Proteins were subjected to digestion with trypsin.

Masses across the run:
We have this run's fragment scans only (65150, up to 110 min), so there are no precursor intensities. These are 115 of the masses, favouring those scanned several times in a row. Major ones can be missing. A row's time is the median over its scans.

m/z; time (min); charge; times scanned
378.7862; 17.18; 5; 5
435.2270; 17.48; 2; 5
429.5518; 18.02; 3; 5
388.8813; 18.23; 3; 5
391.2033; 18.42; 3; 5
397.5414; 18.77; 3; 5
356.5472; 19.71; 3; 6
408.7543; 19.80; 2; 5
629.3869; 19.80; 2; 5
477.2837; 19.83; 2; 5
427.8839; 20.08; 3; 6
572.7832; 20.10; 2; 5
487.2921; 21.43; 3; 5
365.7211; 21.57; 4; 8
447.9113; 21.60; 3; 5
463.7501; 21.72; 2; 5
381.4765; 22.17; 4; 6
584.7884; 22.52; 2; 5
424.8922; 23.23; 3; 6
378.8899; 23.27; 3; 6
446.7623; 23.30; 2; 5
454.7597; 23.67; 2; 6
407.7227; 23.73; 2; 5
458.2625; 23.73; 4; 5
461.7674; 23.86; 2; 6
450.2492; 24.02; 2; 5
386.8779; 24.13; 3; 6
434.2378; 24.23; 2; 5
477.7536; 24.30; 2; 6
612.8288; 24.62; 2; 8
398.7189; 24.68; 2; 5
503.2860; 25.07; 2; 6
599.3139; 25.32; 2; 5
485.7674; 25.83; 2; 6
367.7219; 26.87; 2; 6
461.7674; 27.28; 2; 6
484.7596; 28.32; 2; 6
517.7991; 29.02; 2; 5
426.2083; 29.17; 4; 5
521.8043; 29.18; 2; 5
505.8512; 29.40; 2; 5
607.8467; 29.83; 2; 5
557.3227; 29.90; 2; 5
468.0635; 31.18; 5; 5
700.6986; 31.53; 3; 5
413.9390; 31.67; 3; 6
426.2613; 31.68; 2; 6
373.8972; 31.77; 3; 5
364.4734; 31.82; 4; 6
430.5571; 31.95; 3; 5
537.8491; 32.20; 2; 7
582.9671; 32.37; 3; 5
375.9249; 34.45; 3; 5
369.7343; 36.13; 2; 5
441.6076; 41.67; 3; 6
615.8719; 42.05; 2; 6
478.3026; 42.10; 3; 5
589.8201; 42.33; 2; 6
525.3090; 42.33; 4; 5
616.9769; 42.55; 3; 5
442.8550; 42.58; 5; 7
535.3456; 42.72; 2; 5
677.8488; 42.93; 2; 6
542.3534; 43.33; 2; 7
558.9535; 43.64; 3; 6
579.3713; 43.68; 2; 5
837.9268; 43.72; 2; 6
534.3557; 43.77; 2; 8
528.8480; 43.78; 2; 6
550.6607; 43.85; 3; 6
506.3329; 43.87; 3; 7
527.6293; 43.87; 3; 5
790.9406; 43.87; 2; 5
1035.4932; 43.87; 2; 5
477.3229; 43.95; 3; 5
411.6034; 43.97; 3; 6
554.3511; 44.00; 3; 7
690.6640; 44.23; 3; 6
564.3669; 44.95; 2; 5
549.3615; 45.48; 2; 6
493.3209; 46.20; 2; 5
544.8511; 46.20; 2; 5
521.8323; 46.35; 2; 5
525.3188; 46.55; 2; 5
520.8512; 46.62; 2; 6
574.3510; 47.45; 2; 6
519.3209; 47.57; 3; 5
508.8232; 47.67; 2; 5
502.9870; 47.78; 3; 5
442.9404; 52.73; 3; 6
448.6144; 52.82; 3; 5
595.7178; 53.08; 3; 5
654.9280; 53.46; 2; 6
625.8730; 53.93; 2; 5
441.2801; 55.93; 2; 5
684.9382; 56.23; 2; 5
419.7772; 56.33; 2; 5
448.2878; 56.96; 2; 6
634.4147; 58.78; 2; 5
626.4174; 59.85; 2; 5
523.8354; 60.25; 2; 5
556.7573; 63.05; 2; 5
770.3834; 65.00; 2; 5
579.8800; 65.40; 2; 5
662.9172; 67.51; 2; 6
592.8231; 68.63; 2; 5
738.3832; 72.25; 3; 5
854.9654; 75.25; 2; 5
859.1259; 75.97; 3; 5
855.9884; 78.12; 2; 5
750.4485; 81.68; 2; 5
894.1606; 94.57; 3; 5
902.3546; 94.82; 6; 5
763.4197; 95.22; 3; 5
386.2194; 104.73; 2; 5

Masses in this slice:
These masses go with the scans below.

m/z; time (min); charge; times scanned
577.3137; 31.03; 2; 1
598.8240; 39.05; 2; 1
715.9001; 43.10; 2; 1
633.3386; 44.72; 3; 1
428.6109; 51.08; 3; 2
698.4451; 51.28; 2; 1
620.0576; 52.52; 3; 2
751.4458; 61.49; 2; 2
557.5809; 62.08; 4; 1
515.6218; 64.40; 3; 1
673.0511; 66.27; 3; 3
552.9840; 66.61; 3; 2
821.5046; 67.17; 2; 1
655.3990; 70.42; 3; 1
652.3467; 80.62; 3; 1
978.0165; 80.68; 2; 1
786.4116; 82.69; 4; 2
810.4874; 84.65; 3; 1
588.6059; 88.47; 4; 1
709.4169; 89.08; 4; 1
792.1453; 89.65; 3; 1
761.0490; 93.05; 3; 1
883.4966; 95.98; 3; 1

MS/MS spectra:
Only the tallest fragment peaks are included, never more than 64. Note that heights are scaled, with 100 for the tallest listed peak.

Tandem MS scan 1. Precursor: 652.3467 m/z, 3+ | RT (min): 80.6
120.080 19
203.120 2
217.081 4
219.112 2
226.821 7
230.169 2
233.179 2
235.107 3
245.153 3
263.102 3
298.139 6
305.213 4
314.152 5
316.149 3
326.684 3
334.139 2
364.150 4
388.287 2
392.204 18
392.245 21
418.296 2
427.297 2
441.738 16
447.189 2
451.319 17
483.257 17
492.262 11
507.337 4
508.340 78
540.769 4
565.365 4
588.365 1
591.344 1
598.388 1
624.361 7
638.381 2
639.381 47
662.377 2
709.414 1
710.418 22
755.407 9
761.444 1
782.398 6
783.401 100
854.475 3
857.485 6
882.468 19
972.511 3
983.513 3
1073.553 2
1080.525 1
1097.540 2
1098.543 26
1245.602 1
Peak labels:
451.319,y1 +K(+304.21)
508.340,y2 +G
639.381,y3 +M
710.418,y4 +A
857.485,y5 +F
972.511,y6 +D
1073.553,y7 +T
782.398,y11^2+
392.245,b1 +(+304.21)-S
783.401,b4 +PYM
882.468,b5 +V
983.513,b6 +T
1098.543,b7 +D
1245.602,b8 +F
1080.525,b7-18
624.361,a3
755.407,a4
854.475,a5
217.081,int(TD)
219.112,int(FA)
235.107,int(DF-28)
263.102,int(DF)
298.139,int(VTD-18)
316.149,int(VTD)
334.139,int(DFA)
364.150,int(TDF)
447.189,int(MVTD)
120.080,imm. F
305.213,cleaved tag
Candidate: (+304.21)-SPYMVTDFAMGK(+304.21) [almost certain]

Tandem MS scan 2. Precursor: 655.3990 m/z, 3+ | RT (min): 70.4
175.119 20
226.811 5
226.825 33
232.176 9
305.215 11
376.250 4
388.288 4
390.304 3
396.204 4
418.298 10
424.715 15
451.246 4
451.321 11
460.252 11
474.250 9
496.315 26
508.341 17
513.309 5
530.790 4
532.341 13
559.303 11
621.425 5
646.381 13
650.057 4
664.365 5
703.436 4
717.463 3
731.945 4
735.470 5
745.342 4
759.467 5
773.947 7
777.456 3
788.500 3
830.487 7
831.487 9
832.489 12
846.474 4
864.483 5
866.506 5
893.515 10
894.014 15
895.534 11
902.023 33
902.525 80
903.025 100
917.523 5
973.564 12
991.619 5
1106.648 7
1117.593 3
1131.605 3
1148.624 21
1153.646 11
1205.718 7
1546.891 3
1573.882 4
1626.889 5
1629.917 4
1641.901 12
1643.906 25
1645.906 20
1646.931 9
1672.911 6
Peak labels:
175.119,y1 +R
991.619,y6
496.315,y6^2+
1106.648,y7 +D
1205.718,y8 +V
1546.891,y11 +NNL
773.947,y11^2+
418.298,b1 +(+304.21)-L
532.341,b2 +N
646.381,b3 +N
759.467,b4 +L
973.564,b6 +VD
703.436,b7^2+ +K(+304.21)
731.945,b8^2+ +G
895.534,b11^2+ +LVD
390.304,a1
305.215,cleaved tag
Candidate: (+304.21)-LNNLVDK(+304.21)GLVDR [almost certain]

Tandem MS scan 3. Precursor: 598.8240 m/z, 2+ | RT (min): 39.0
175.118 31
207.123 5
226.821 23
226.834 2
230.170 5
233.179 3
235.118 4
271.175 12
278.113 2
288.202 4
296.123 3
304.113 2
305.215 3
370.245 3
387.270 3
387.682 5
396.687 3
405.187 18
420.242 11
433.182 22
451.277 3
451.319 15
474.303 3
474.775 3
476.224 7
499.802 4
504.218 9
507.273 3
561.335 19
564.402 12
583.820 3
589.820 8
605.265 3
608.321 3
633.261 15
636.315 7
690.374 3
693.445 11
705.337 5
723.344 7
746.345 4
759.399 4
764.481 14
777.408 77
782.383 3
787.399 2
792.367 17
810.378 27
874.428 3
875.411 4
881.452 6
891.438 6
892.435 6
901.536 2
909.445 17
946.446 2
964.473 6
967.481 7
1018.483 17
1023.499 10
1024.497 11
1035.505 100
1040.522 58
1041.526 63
Peak labels:
175.118,y1 +R
288.202,y2 +L
387.270,y3 +V
474.303,y4 +S
561.335,y5 +S
690.374,y6 +E
777.408,y7 +S
420.242,b1 +(+304.21)-D
507.273,b2 +S
636.315,b3 +E
723.344,b4 +S
810.378,b5 +S
909.445,b6 +V
271.175,y2-17
370.245,y3-17
759.399,y7-18
705.337,b4-18
792.367,b5-18
891.438,b6-18
608.321,a3
782.383,a5
881.452,a6
589.820,precursor-18^2+
304.113,int(SES)
305.215,cleaved tag
892.435,b6-18 iso1
Candidate: (+304.21)-DSESSVLR [almost certain]

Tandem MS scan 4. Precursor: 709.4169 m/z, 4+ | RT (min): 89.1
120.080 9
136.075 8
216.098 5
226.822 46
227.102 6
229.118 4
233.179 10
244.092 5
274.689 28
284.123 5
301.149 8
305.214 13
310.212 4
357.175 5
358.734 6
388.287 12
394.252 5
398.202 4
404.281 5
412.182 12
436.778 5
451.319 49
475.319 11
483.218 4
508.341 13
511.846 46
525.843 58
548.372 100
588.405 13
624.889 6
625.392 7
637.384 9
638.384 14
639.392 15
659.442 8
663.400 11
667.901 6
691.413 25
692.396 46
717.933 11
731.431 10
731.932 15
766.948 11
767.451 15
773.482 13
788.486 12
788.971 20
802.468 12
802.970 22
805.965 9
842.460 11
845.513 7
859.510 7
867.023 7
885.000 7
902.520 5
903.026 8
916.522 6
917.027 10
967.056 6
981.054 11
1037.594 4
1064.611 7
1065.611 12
Peak labels:
451.319,y1 +K(+304.21)
842.460,y4 +EDF
404.281,b1 +(+304.21)-V
475.319,b2 +A
588.405,b3 +I
659.442,b4 +A
773.482,b5 +N
867.023,b11^2+
120.080,imm. F
305.214,cleaved tag
Candidate: (+304.21)-VAIANVLK(+304.21)EEGFIEDFK(+304.21) [highly likely]

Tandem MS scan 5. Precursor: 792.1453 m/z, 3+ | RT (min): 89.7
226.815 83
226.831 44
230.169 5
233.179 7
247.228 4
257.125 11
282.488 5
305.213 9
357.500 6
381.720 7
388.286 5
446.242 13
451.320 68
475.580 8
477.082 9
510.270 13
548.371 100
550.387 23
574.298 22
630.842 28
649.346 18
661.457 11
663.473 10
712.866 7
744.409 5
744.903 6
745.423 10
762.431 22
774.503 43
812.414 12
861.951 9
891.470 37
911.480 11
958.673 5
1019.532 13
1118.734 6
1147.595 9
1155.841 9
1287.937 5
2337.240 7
Peak labels:
451.320,y1 +K(+304.21)
548.371,y2 +P
661.457,y3 +L
649.346,b3 +(+304.21)-SEQ
762.431,b4 +L
891.470,b5 +E
1019.532,b6 +Q
1147.595,b7 +Q
305.213,cleaved tag
Candidate: (+304.21)-SEQLEQQLQVLLLPK(+304.21) [almost certain]

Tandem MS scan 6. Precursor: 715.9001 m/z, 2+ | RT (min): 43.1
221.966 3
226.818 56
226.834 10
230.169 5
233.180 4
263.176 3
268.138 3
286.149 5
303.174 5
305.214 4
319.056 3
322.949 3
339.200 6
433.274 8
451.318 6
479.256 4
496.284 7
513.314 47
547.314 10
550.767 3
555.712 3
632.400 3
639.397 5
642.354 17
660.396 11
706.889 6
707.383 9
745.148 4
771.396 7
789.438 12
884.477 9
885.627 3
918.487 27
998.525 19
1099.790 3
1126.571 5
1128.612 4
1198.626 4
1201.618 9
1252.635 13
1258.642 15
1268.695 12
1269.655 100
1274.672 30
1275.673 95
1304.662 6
Peak labels:
303.174,y2 +QR
513.314,y4 +PI
642.354,y5 +E
771.396,y6 +E
884.477,y7 +I
998.525,y8 +N
433.274,b1 +(+304.21)-Q
547.314,b2 +N
660.396,b3 +I
789.438,b4 +E
918.487,b5 +E
1128.612,b7 +PI
286.149,y2-17
496.284,y4-17
632.400,a3
706.889,precursor-18^2+
707.383,precursor-17^2+
339.200,int(PIQ)
305.214,cleaved tag
Candidate: (+304.21)-QNIEEPIQR [almost certain]

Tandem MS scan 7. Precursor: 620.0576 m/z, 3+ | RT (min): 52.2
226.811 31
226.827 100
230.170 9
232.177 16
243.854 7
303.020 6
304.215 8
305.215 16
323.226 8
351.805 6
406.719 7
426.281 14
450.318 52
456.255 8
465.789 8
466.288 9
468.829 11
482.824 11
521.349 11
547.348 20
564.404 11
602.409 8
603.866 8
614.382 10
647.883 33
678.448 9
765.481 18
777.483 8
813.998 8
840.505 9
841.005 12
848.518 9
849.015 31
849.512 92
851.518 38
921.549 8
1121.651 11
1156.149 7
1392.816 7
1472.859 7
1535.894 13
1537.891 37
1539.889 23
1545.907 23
Peak labels:
564.404,y2 +LK(+304.21)
678.448,y3 +N
765.481,y4 +S
1121.651,y7 +NLE
426.281,b2^2+ +(+304.21)-K(+304.21)N
482.824,b3^2+ +L
547.348,b4^2+ +E
647.883,b6^2+ +SN
614.382,precursor-17^3+
305.215,cleaved tag
Candidate: (+304.21)-K(+304.21)NLESNLK(+304.21) [almost certain]

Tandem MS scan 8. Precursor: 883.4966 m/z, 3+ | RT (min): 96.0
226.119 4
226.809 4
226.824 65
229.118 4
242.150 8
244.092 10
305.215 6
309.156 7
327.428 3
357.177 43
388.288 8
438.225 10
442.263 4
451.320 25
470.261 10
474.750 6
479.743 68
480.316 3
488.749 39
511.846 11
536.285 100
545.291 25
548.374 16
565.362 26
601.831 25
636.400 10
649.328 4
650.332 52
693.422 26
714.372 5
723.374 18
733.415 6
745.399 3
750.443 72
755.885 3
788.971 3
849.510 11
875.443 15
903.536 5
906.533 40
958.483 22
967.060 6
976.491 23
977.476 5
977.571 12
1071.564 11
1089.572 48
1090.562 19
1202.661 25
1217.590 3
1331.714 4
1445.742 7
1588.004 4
Peak labels:
451.320,y1 +K(+304.21)
565.362,y2 +N
636.400,y3 +A
693.422,y4 +G
750.443,y5 +G
849.510,y6 +V
906.533,y7 +G
977.571,y8 +A
650.332,b3 +(+304.21)-TED
875.443,b5 +PQ
976.491,b6 +T
1089.572,b7 +I
1202.661,b8 +I
1445.742,b10 +QD
733.415,y5-17
958.483,b6-18
1071.564,b7-18
226.119,int(PQ)
229.118,int(DI)
242.150,int(IQ)
244.092,int(QD)
357.177,int(IQD)
470.261,int(IIQD)
305.215,cleaved tag
Candidate: (+304.21)-TEDPQTIIQDILAGVGGANK(+304.21) [almost certain]

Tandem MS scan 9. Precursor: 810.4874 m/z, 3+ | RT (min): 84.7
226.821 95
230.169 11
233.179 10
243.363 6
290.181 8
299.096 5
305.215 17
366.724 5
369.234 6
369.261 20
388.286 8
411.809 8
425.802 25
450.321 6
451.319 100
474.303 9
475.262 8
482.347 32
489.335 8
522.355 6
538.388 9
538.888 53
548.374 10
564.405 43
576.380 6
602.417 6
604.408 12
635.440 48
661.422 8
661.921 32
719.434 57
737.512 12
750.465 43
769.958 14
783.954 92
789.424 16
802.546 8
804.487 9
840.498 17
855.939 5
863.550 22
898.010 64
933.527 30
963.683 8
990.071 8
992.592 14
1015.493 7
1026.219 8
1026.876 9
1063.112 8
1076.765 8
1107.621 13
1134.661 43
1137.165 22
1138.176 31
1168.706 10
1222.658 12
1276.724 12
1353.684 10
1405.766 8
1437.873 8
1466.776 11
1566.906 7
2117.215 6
Peak labels:
451.319,y1 +K(+304.21)
564.405,y2 +L
635.440,y3 +A
750.465,y4 +D
863.550,y5 +I
992.592,y6 +E
1107.621,y7 +D
1222.658,y8 +D
1353.684,y9 +M
1466.776,y10 +L
737.512,b1 +(+304.21)-K(+304.21)
369.261,b1^2+
425.802,b2^2+ +I
963.683,b3 +L
482.347,b3^2+
1076.765,b4 +L
538.888,b4^2+
604.408,b5^2+ +M
661.921,b6^2+ +D
1437.873,b7 +D
719.434,b7^2+
1566.906,b8 +E
783.954,b8^2+
840.498,b9^2+ +I
898.010,b10^2+ +D
933.527,b11^2+ +A
990.071,b12^2+ +L
804.487,precursor-18^3+
305.215,cleaved tag
Candidate: (+304.21)-K(+304.21)ILLMDDEIDALK(+304.21) [almost certain]

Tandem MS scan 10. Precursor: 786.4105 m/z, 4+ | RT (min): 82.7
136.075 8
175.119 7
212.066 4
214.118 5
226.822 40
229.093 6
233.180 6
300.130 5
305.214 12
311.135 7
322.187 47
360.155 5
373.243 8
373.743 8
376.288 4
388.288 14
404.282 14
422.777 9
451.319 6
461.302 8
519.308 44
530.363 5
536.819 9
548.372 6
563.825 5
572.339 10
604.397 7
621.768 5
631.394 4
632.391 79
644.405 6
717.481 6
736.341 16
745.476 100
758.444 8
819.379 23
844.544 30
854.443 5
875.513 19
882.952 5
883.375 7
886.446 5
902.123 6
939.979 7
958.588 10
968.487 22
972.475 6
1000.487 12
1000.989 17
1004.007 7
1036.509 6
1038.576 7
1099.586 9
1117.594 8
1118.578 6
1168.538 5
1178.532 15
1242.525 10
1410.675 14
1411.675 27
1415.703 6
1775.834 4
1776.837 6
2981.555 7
Peak labels:
175.119,y1 +R
322.187,y2 +F
736.341,y6
883.375,y7 +M(+15.99)
1242.525,y10 +PFD
621.768,y10^2+
886.446,y12^2+ +PK(+304.21)
1000.487,y16^2+
404.282,b1 +(+304.21)-V
519.308,b2 +D
632.391,b3 +I
745.476,b4 +L
844.544,b5 +V
958.588,b6 +N
819.379,y7-64
1178.532,y10-64
854.443,y12-64^2+
968.487,y16-64^2+
376.288,a1
604.397,a3
717.481,a4
214.118,int(VN)
229.093,int(NN)
300.130,int(NNA)
360.155,int(PFD)
530.363,int(PK(+304.21))
644.405,int(GGPK(+304.21))
305.214,cleaved tag
1000.989,y16^2+ iso1
Candidate: (+304.21)-VDILVNNAGGGGPK(+304.21)PFDM(+15.99)PMADFR [almost certain]

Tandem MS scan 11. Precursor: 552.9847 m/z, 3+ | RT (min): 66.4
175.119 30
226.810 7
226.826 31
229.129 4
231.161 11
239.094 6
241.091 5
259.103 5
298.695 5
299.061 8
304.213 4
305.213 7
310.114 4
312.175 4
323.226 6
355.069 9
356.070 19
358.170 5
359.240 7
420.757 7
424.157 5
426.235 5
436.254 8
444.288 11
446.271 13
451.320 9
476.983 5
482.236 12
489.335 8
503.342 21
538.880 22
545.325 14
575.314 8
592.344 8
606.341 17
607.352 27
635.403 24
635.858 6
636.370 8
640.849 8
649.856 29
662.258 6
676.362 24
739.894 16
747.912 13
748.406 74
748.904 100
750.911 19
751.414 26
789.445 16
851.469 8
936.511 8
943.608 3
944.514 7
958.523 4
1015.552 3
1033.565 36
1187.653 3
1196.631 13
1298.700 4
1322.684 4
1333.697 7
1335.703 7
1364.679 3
Peak labels:
175.119,y1 +R
359.240,y3 +LA
446.271,y4 +S
575.314,y5 +E
676.362,y6 +T
789.445,y7 +L
936.511,y8 +F
1033.565,y9 +P
1196.631,y10 +Y
231.161,b1^2+ +(+304.21)-R
606.341,b7^2+
1298.700,b8 +S
649.856,b8^2+
229.129,y2-17
1015.552,y9-18
607.352,b2-17
851.469,b4-17
426.235,b4-17^2+
640.849,b8-18^2+
305.213,cleaved tag
Candidate: (+304.21)-RYPFLTESLAR [almost certain]

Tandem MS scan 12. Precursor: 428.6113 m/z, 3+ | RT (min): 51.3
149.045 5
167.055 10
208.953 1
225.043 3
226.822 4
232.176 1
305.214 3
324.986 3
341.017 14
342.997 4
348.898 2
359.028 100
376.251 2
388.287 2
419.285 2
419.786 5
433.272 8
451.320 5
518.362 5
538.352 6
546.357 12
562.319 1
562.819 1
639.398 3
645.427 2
Peak labels:
451.320,y1 +K(+304.21)
538.352,y2 +S
639.398,y3 +T
376.251,b1 +(+304.21)-A
433.272,b2 +G
546.357,b3 +L
645.427,b4 +V
518.362,a3
305.214,cleaved tag
Candidate: (+304.21)-AGLVTSK(+304.21) [almost certain]

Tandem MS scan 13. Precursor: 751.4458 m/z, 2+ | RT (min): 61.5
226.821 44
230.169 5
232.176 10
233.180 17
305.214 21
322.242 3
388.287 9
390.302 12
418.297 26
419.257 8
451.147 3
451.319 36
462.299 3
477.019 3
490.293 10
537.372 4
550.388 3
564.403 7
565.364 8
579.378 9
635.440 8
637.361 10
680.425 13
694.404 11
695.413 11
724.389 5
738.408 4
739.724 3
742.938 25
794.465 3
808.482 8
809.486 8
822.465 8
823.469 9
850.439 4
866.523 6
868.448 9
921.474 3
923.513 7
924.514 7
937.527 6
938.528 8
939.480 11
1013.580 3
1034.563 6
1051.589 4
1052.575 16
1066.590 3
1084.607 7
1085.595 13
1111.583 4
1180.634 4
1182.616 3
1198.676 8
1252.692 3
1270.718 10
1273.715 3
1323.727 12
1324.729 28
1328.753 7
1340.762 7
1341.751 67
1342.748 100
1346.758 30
Peak labels:
451.319,y1 +K(+304.21)
579.378,y2 +Q
680.425,y3 +T
808.482,y4 +Q
937.527,y5 +E
418.297,b1 +(+304.21)-L
565.364,b2 +F
694.404,b3 +E
822.465,b4 +Q
923.513,b5 +T
1066.590,y6-18
390.302,a1
537.372,a2
794.465,a4
742.938,precursor-17^2+
305.214,cleaved tag
809.486,y4 iso1
924.514,b5 iso1
Candidate: (+304.21)-LFEQTQK(+304.21) [almost certain]

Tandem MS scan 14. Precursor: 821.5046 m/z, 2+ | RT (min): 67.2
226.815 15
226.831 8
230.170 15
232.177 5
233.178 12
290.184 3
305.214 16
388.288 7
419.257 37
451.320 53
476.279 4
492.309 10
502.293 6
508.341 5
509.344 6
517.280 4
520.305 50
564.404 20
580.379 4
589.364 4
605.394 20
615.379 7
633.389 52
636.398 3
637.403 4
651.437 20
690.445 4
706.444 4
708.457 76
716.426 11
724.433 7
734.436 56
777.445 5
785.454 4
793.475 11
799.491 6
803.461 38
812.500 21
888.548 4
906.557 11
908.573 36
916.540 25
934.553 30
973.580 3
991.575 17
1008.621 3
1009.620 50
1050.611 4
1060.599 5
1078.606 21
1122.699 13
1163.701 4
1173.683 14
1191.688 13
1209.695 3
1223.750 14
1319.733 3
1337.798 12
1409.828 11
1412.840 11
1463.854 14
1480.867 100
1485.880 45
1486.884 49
Peak labels:
451.320,y1 +K(+304.21)
564.404,y2 +L
651.437,y3 +S
708.457,y4 +G
908.573,y6 +SI
1009.620,y7 +T
1122.699,y8 +I
1223.750,y9 +T
419.257,b1 +(+304.21)-N
520.305,b2 +T
633.389,b3 +I
734.436,b4 +T
934.553,b6 +SI
991.575,b7 +G
1078.606,b8 +S
1191.688,b9 +L
690.445,y4-18
502.293,b2-18
615.379,b3-18
716.426,b4-18
803.461,b5-18
916.540,b6-18
1060.599,b8-18
1173.683,b9-18
492.309,a2
605.394,a3
706.444,a4
906.557,a6
1050.611,a8
1163.701,a9
812.500,precursor-18^2+
305.214,cleaved tag
Candidate: (+304.21)-NTITSIGSLK(+304.21) [almost certain]

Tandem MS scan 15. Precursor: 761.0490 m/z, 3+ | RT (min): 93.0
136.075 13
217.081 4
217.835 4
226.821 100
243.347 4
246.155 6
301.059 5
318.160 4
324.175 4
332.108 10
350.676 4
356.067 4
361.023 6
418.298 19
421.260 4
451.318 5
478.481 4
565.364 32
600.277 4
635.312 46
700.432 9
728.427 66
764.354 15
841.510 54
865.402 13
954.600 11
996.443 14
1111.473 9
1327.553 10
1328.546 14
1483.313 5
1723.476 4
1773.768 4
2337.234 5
Peak labels:
246.155,y2 +AR
635.312,y5 +PYE
318.160,y5^2+
764.354,y6 +E
865.402,y7 +T
996.443,y8 +M
1111.473,y9 +D
1327.553,y11 +SE
418.298,b1 +(+304.21)-L
565.364,b2 +F
728.427,b3 +Y
841.510,b4 +L
954.600,b5 +I
700.432,a3
217.081,int(SE)
332.108,int(SED)
136.075,imm. Y
1328.546,y11 iso1
Candidate: (+304.21)-LFYLISEDMTEPYEAR [almost certain]

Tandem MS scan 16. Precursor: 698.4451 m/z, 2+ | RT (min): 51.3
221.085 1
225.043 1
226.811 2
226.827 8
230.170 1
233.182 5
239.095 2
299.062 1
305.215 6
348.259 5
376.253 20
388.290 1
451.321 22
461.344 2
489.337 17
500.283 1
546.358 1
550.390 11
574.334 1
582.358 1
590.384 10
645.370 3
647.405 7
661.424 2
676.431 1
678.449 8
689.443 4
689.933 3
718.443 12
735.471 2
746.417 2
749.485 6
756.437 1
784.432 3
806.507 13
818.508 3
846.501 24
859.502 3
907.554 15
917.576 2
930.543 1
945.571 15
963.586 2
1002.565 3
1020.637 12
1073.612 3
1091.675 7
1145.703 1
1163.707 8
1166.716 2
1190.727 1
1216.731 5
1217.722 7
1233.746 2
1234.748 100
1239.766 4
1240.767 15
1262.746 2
Peak labels:
451.321,y1 +K(+304.21)
550.390,y2 +V
678.449,y3 +Q
749.485,y4 +A
806.507,y5 +G
907.554,y6 +T
1020.637,y7 +L
376.253,b1 +(+304.21)-A
489.337,b2 +L
590.384,b3 +T
647.405,b4 +G
718.443,b5 +A
846.501,b6 +Q
945.571,b7 +V
661.424,y3-17
348.259,a1
461.344,a2
818.508,a6
917.576,a7
689.443,precursor-18^2+
689.933,precursor-17^2+
305.215,cleaved tag
Candidate: (+304.21)-ALTGAQVK(+304.21) [almost certain]

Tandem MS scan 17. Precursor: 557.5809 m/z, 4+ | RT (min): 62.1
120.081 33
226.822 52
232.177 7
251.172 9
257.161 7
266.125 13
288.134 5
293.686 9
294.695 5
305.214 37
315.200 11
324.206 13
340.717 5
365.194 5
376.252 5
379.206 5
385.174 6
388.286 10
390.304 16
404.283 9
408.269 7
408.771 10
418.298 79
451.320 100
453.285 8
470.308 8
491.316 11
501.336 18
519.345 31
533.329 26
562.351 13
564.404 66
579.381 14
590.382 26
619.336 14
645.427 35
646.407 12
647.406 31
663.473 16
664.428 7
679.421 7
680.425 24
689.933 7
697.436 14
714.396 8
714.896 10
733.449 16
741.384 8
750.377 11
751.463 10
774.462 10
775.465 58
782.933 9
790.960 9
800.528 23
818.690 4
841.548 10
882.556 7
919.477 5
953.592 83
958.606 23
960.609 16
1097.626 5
Peak labels:
451.320,y1 +K(+304.21)
564.404,y2 +L
663.473,y3 +V
800.528,y4 +H
533.329,y6^2+ +HQ
646.407,y8^2+ +LL
689.933,y9^2+ +S
733.449,y10^2+ +S
790.960,y11^2+ +D
418.298,b1 +(+304.21)-L
519.345,b2 +T
647.406,b3 +Q
714.396,b10^2+
782.933,b11^2+ +H
501.336,b2-18
919.477,b6-17
390.304,a1
266.125,int(HQ)
365.194,int(QHV)
379.206,int(LHQ)
305.214,cleaved tag
714.896,b10^2+ iso1
Candidate: (+304.21)-LTQDSSLLHQHVLK(+304.21) [almost certain]

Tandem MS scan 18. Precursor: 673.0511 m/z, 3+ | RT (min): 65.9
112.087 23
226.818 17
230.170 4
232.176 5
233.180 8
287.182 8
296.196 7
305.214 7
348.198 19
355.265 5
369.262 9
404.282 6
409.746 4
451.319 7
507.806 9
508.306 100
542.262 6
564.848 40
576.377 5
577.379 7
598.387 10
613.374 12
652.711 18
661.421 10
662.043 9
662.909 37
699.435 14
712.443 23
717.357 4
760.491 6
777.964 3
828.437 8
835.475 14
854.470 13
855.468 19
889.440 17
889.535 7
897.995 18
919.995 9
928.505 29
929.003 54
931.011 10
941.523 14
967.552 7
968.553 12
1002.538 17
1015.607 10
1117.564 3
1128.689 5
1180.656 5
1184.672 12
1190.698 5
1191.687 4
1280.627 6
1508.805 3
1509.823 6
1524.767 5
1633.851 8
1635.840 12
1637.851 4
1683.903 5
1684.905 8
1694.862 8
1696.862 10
Peak labels:
451.319,y1 +K(+304.21)
598.387,y2 +F
699.435,y3 +T
404.282,b1 +(+304.21)-V
661.421,b4 +SLG
760.491,b5 +V
889.535,b6 +E
1180.656,b8 +YQ
409.746,y4-18^2+
1508.805,y10-17
305.214,cleaved tag
Candidate: (+304.21)-VSLGVEYQHTFK(+304.21) via the M+1 peak [highly likely]

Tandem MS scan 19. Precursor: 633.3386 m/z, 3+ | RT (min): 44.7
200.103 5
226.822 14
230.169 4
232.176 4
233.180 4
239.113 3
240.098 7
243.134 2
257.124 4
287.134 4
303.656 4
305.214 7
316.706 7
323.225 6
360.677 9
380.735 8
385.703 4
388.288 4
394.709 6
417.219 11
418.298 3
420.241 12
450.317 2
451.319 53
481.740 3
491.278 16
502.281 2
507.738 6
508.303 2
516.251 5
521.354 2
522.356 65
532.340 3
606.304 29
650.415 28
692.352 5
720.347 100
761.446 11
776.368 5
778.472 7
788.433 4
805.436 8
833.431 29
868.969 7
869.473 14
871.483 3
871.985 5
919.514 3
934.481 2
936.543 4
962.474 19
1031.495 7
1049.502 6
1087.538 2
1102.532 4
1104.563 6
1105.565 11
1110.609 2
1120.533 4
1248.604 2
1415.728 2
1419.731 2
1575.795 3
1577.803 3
Peak labels:
451.319,y1 +K(+304.21)
522.356,y2 +A
650.415,y3 +Q
778.472,y4 +Q
936.543,y6 +SA
420.241,b1 +(+304.21)-D
491.278,b2 +A
606.304,b3 +D
720.347,b4 +N
833.431,b5 +L
962.474,b6 +E
1049.502,b7 +S
1120.533,b8 +A
1248.604,b9 +Q
761.446,y4-17
919.514,y6-17
1031.495,b7-18
1102.532,b8-18
692.352,a4
805.436,a5
934.481,a6
200.103,int(AQ)
243.134,int(LE)
257.124,int(QQ)
287.134,int(SAQ)
305.214,cleaved tag
Candidate: (+304.21)-DADNLESAQQAK(+304.21) [almost certain]

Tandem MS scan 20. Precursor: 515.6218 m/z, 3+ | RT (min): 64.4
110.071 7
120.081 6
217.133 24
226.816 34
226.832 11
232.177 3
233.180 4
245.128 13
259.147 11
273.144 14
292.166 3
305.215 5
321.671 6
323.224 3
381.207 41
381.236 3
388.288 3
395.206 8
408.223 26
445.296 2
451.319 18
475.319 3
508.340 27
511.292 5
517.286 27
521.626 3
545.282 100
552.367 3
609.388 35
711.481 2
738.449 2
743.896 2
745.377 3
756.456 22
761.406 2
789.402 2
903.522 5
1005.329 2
Peak labels:
451.319,y1 +K(+304.21)
508.340,y2 +G
609.388,y3 +T
756.456,y4 +F
903.522,y5 +F
408.223,b1 +(+304.21)-C
545.282,b2 +H
273.144,b2^2+
321.671,b3^2+ +P
789.402,b4 +F
395.206,b4^2+
738.449,y4-18
517.286,a2
761.406,a4
217.133,int(PF-28)
245.128,int(PF)
110.071,imm. H
120.081,imm. F
305.215,cleaved tag
Candidate: (+304.21)-CHPFFTGK(+304.21) [almost certain]

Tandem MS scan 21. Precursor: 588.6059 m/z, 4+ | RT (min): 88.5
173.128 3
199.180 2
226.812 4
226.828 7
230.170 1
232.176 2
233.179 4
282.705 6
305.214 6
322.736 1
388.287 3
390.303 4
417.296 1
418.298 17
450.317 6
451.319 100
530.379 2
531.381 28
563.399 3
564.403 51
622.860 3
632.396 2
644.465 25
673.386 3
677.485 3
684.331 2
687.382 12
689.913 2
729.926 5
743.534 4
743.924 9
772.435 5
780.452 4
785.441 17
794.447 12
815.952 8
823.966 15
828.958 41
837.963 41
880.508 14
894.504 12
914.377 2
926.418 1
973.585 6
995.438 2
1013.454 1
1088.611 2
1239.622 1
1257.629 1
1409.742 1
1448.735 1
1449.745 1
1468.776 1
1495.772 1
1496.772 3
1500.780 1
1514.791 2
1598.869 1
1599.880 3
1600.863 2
Peak labels:
451.319,y1 +K(+304.21)
564.403,y2 +L
282.705,y2^2+
677.485,y3 +L
632.396,y8^2+
689.913,y9^2+ +D
418.298,b1 +(+304.21)-I
531.381,b2 +L
644.465,b3 +L
743.534,b4 +V
973.585,b6 +DD
1088.611,b7 +D
622.860,b8^2+ +R
687.382,b9^2+ +E
743.924,b10^2+ +L
794.447,b11^2+ +T
837.963,b12^2+ +S
894.504,b13^2+ +L
785.441,b11-18^2+
828.958,b12-18^2+
390.303,a1
305.214,cleaved tag
Candidate: (+304.21)-ILLVDDDRELTSLLK(+304.21) [almost certain]

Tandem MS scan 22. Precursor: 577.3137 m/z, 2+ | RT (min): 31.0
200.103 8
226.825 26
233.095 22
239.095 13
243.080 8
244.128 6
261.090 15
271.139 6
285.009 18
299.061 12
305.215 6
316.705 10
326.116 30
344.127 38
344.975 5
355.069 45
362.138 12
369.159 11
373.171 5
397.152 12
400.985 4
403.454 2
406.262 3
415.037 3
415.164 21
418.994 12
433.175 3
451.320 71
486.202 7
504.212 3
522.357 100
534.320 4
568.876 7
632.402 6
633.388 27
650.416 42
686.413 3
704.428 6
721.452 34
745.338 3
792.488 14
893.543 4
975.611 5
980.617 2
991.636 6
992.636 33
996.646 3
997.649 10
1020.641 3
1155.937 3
Peak labels:
451.320,y1 +K(+304.21)
522.357,y2 +A
650.416,y3 +Q
721.452,y4 +A
792.488,y5 +A
893.543,y6 +T
261.090,b2 +EM
362.138,b3 +T
433.175,b4 +A
504.212,b5 +A
632.402,y3-18
633.388,y3-17
704.428,y4-17
243.080,b2-18
344.127,b3-18
415.164,b4-18
486.202,b5-18
233.095,a2
200.103,int(AQ)
244.128,int(TAA)
271.139,int(AAQ)
305.215,cleaved tag
Candidate: EMTAAQAK(+304.21) [almost certain]

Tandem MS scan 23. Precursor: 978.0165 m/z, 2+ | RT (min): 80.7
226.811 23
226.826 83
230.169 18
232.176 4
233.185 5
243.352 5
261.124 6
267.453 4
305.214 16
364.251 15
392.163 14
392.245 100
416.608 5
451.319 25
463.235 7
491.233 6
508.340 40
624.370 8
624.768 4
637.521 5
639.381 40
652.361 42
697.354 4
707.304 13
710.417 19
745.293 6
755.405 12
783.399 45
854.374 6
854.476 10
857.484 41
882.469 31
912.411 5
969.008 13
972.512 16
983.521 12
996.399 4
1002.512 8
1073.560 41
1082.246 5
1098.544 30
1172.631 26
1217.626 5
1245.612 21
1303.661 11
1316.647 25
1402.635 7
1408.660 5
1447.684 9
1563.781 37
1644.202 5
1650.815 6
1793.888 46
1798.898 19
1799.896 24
The same neutral mass as scan 1, at another charge and at about the same time. Shared peaks include that scan's b8, y1, y2, y3, y4, y5, y6 and y7.
Peak labels:
451.319,y1 +K(+304.21)
508.340,y2 +G
639.381,y3 +M
710.417,y4 +A
857.484,y5 +F
972.512,y6 +D
1073.560,y7 +T
1172.631,y8 +V
1303.661,y9 +M
1563.781,y11 +PY
392.245,b1 +(+304.21)-S
652.361,b3 +PY
783.399,b4 +M
882.469,b5 +V
983.521,b6 +T
1098.544,b7 +D
1245.612,b8 +F
1316.647,b9 +A
1447.684,b10 +M
364.251,a1
624.370,a3
755.405,a4
854.476,a5
969.008,precursor-18^2+
261.124,int(PY)
392.163,int(PYM)
491.233,int(PYMV)
707.304,int(PYMVTD)
305.214,cleaved tag
Candidate: (+304.21)-SPYMVTDFAMGK(+304.21) [almost certain]

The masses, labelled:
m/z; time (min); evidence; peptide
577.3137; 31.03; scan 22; EMTAAQAK(+304.21)
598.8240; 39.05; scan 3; (+304.21)-DSESSVLR
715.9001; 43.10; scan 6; (+304.21)-QNIEEPIQR
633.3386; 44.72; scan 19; (+304.21)-DADNLESAQQAK(+304.21)
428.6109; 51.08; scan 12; (+304.21)-AGLVTSK(+304.21)
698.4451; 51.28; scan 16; (+304.21)-ALTGAQVK(+304.21)
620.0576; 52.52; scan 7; (+304.21)-K(+304.21)NLESNLK(+304.21)
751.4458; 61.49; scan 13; (+304.21)-LFEQTQK(+304.21)
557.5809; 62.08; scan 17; (+304.21)-LTQDSSLLHQHVLK(+304.21)
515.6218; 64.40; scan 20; (+304.21)-CHPFFTGK(+304.21)
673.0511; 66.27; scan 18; (+304.21)-VSLGVEYQHTFK(+304.21) via the M+1 peak
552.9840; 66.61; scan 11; (+304.21)-RYPFLTESLAR
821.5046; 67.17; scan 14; (+304.21)-NTITSIGSLK(+304.21)
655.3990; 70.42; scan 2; (+304.21)-LNNLVDK(+304.21)GLVDR
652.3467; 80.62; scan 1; (+304.21)-SPYMVTDFAMGK(+304.21)
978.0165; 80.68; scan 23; (+304.21)-SPYMVTDFAMGK(+304.21)
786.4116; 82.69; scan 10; (+304.21)-VDILVNNAGGGGPK(+304.21)PFDM(+15.99)PMADFR
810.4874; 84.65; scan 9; (+304.21)-K(+304.21)ILLMDDEIDALK(+304.21)
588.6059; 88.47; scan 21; (+304.21)-ILLVDDDRELTSLLK(+304.21)
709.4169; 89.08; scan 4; (+304.21)-VAIANVLK(+304.21)EEGFIEDFK(+304.21)
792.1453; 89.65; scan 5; (+304.21)-SEQLEQQLQVLLLPK(+304.21)
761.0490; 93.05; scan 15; (+304.21)-LFYLISEDMTEPYEAR
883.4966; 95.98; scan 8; (+304.21)-TEDPQTIIQDILAGVGGANK(+304.21)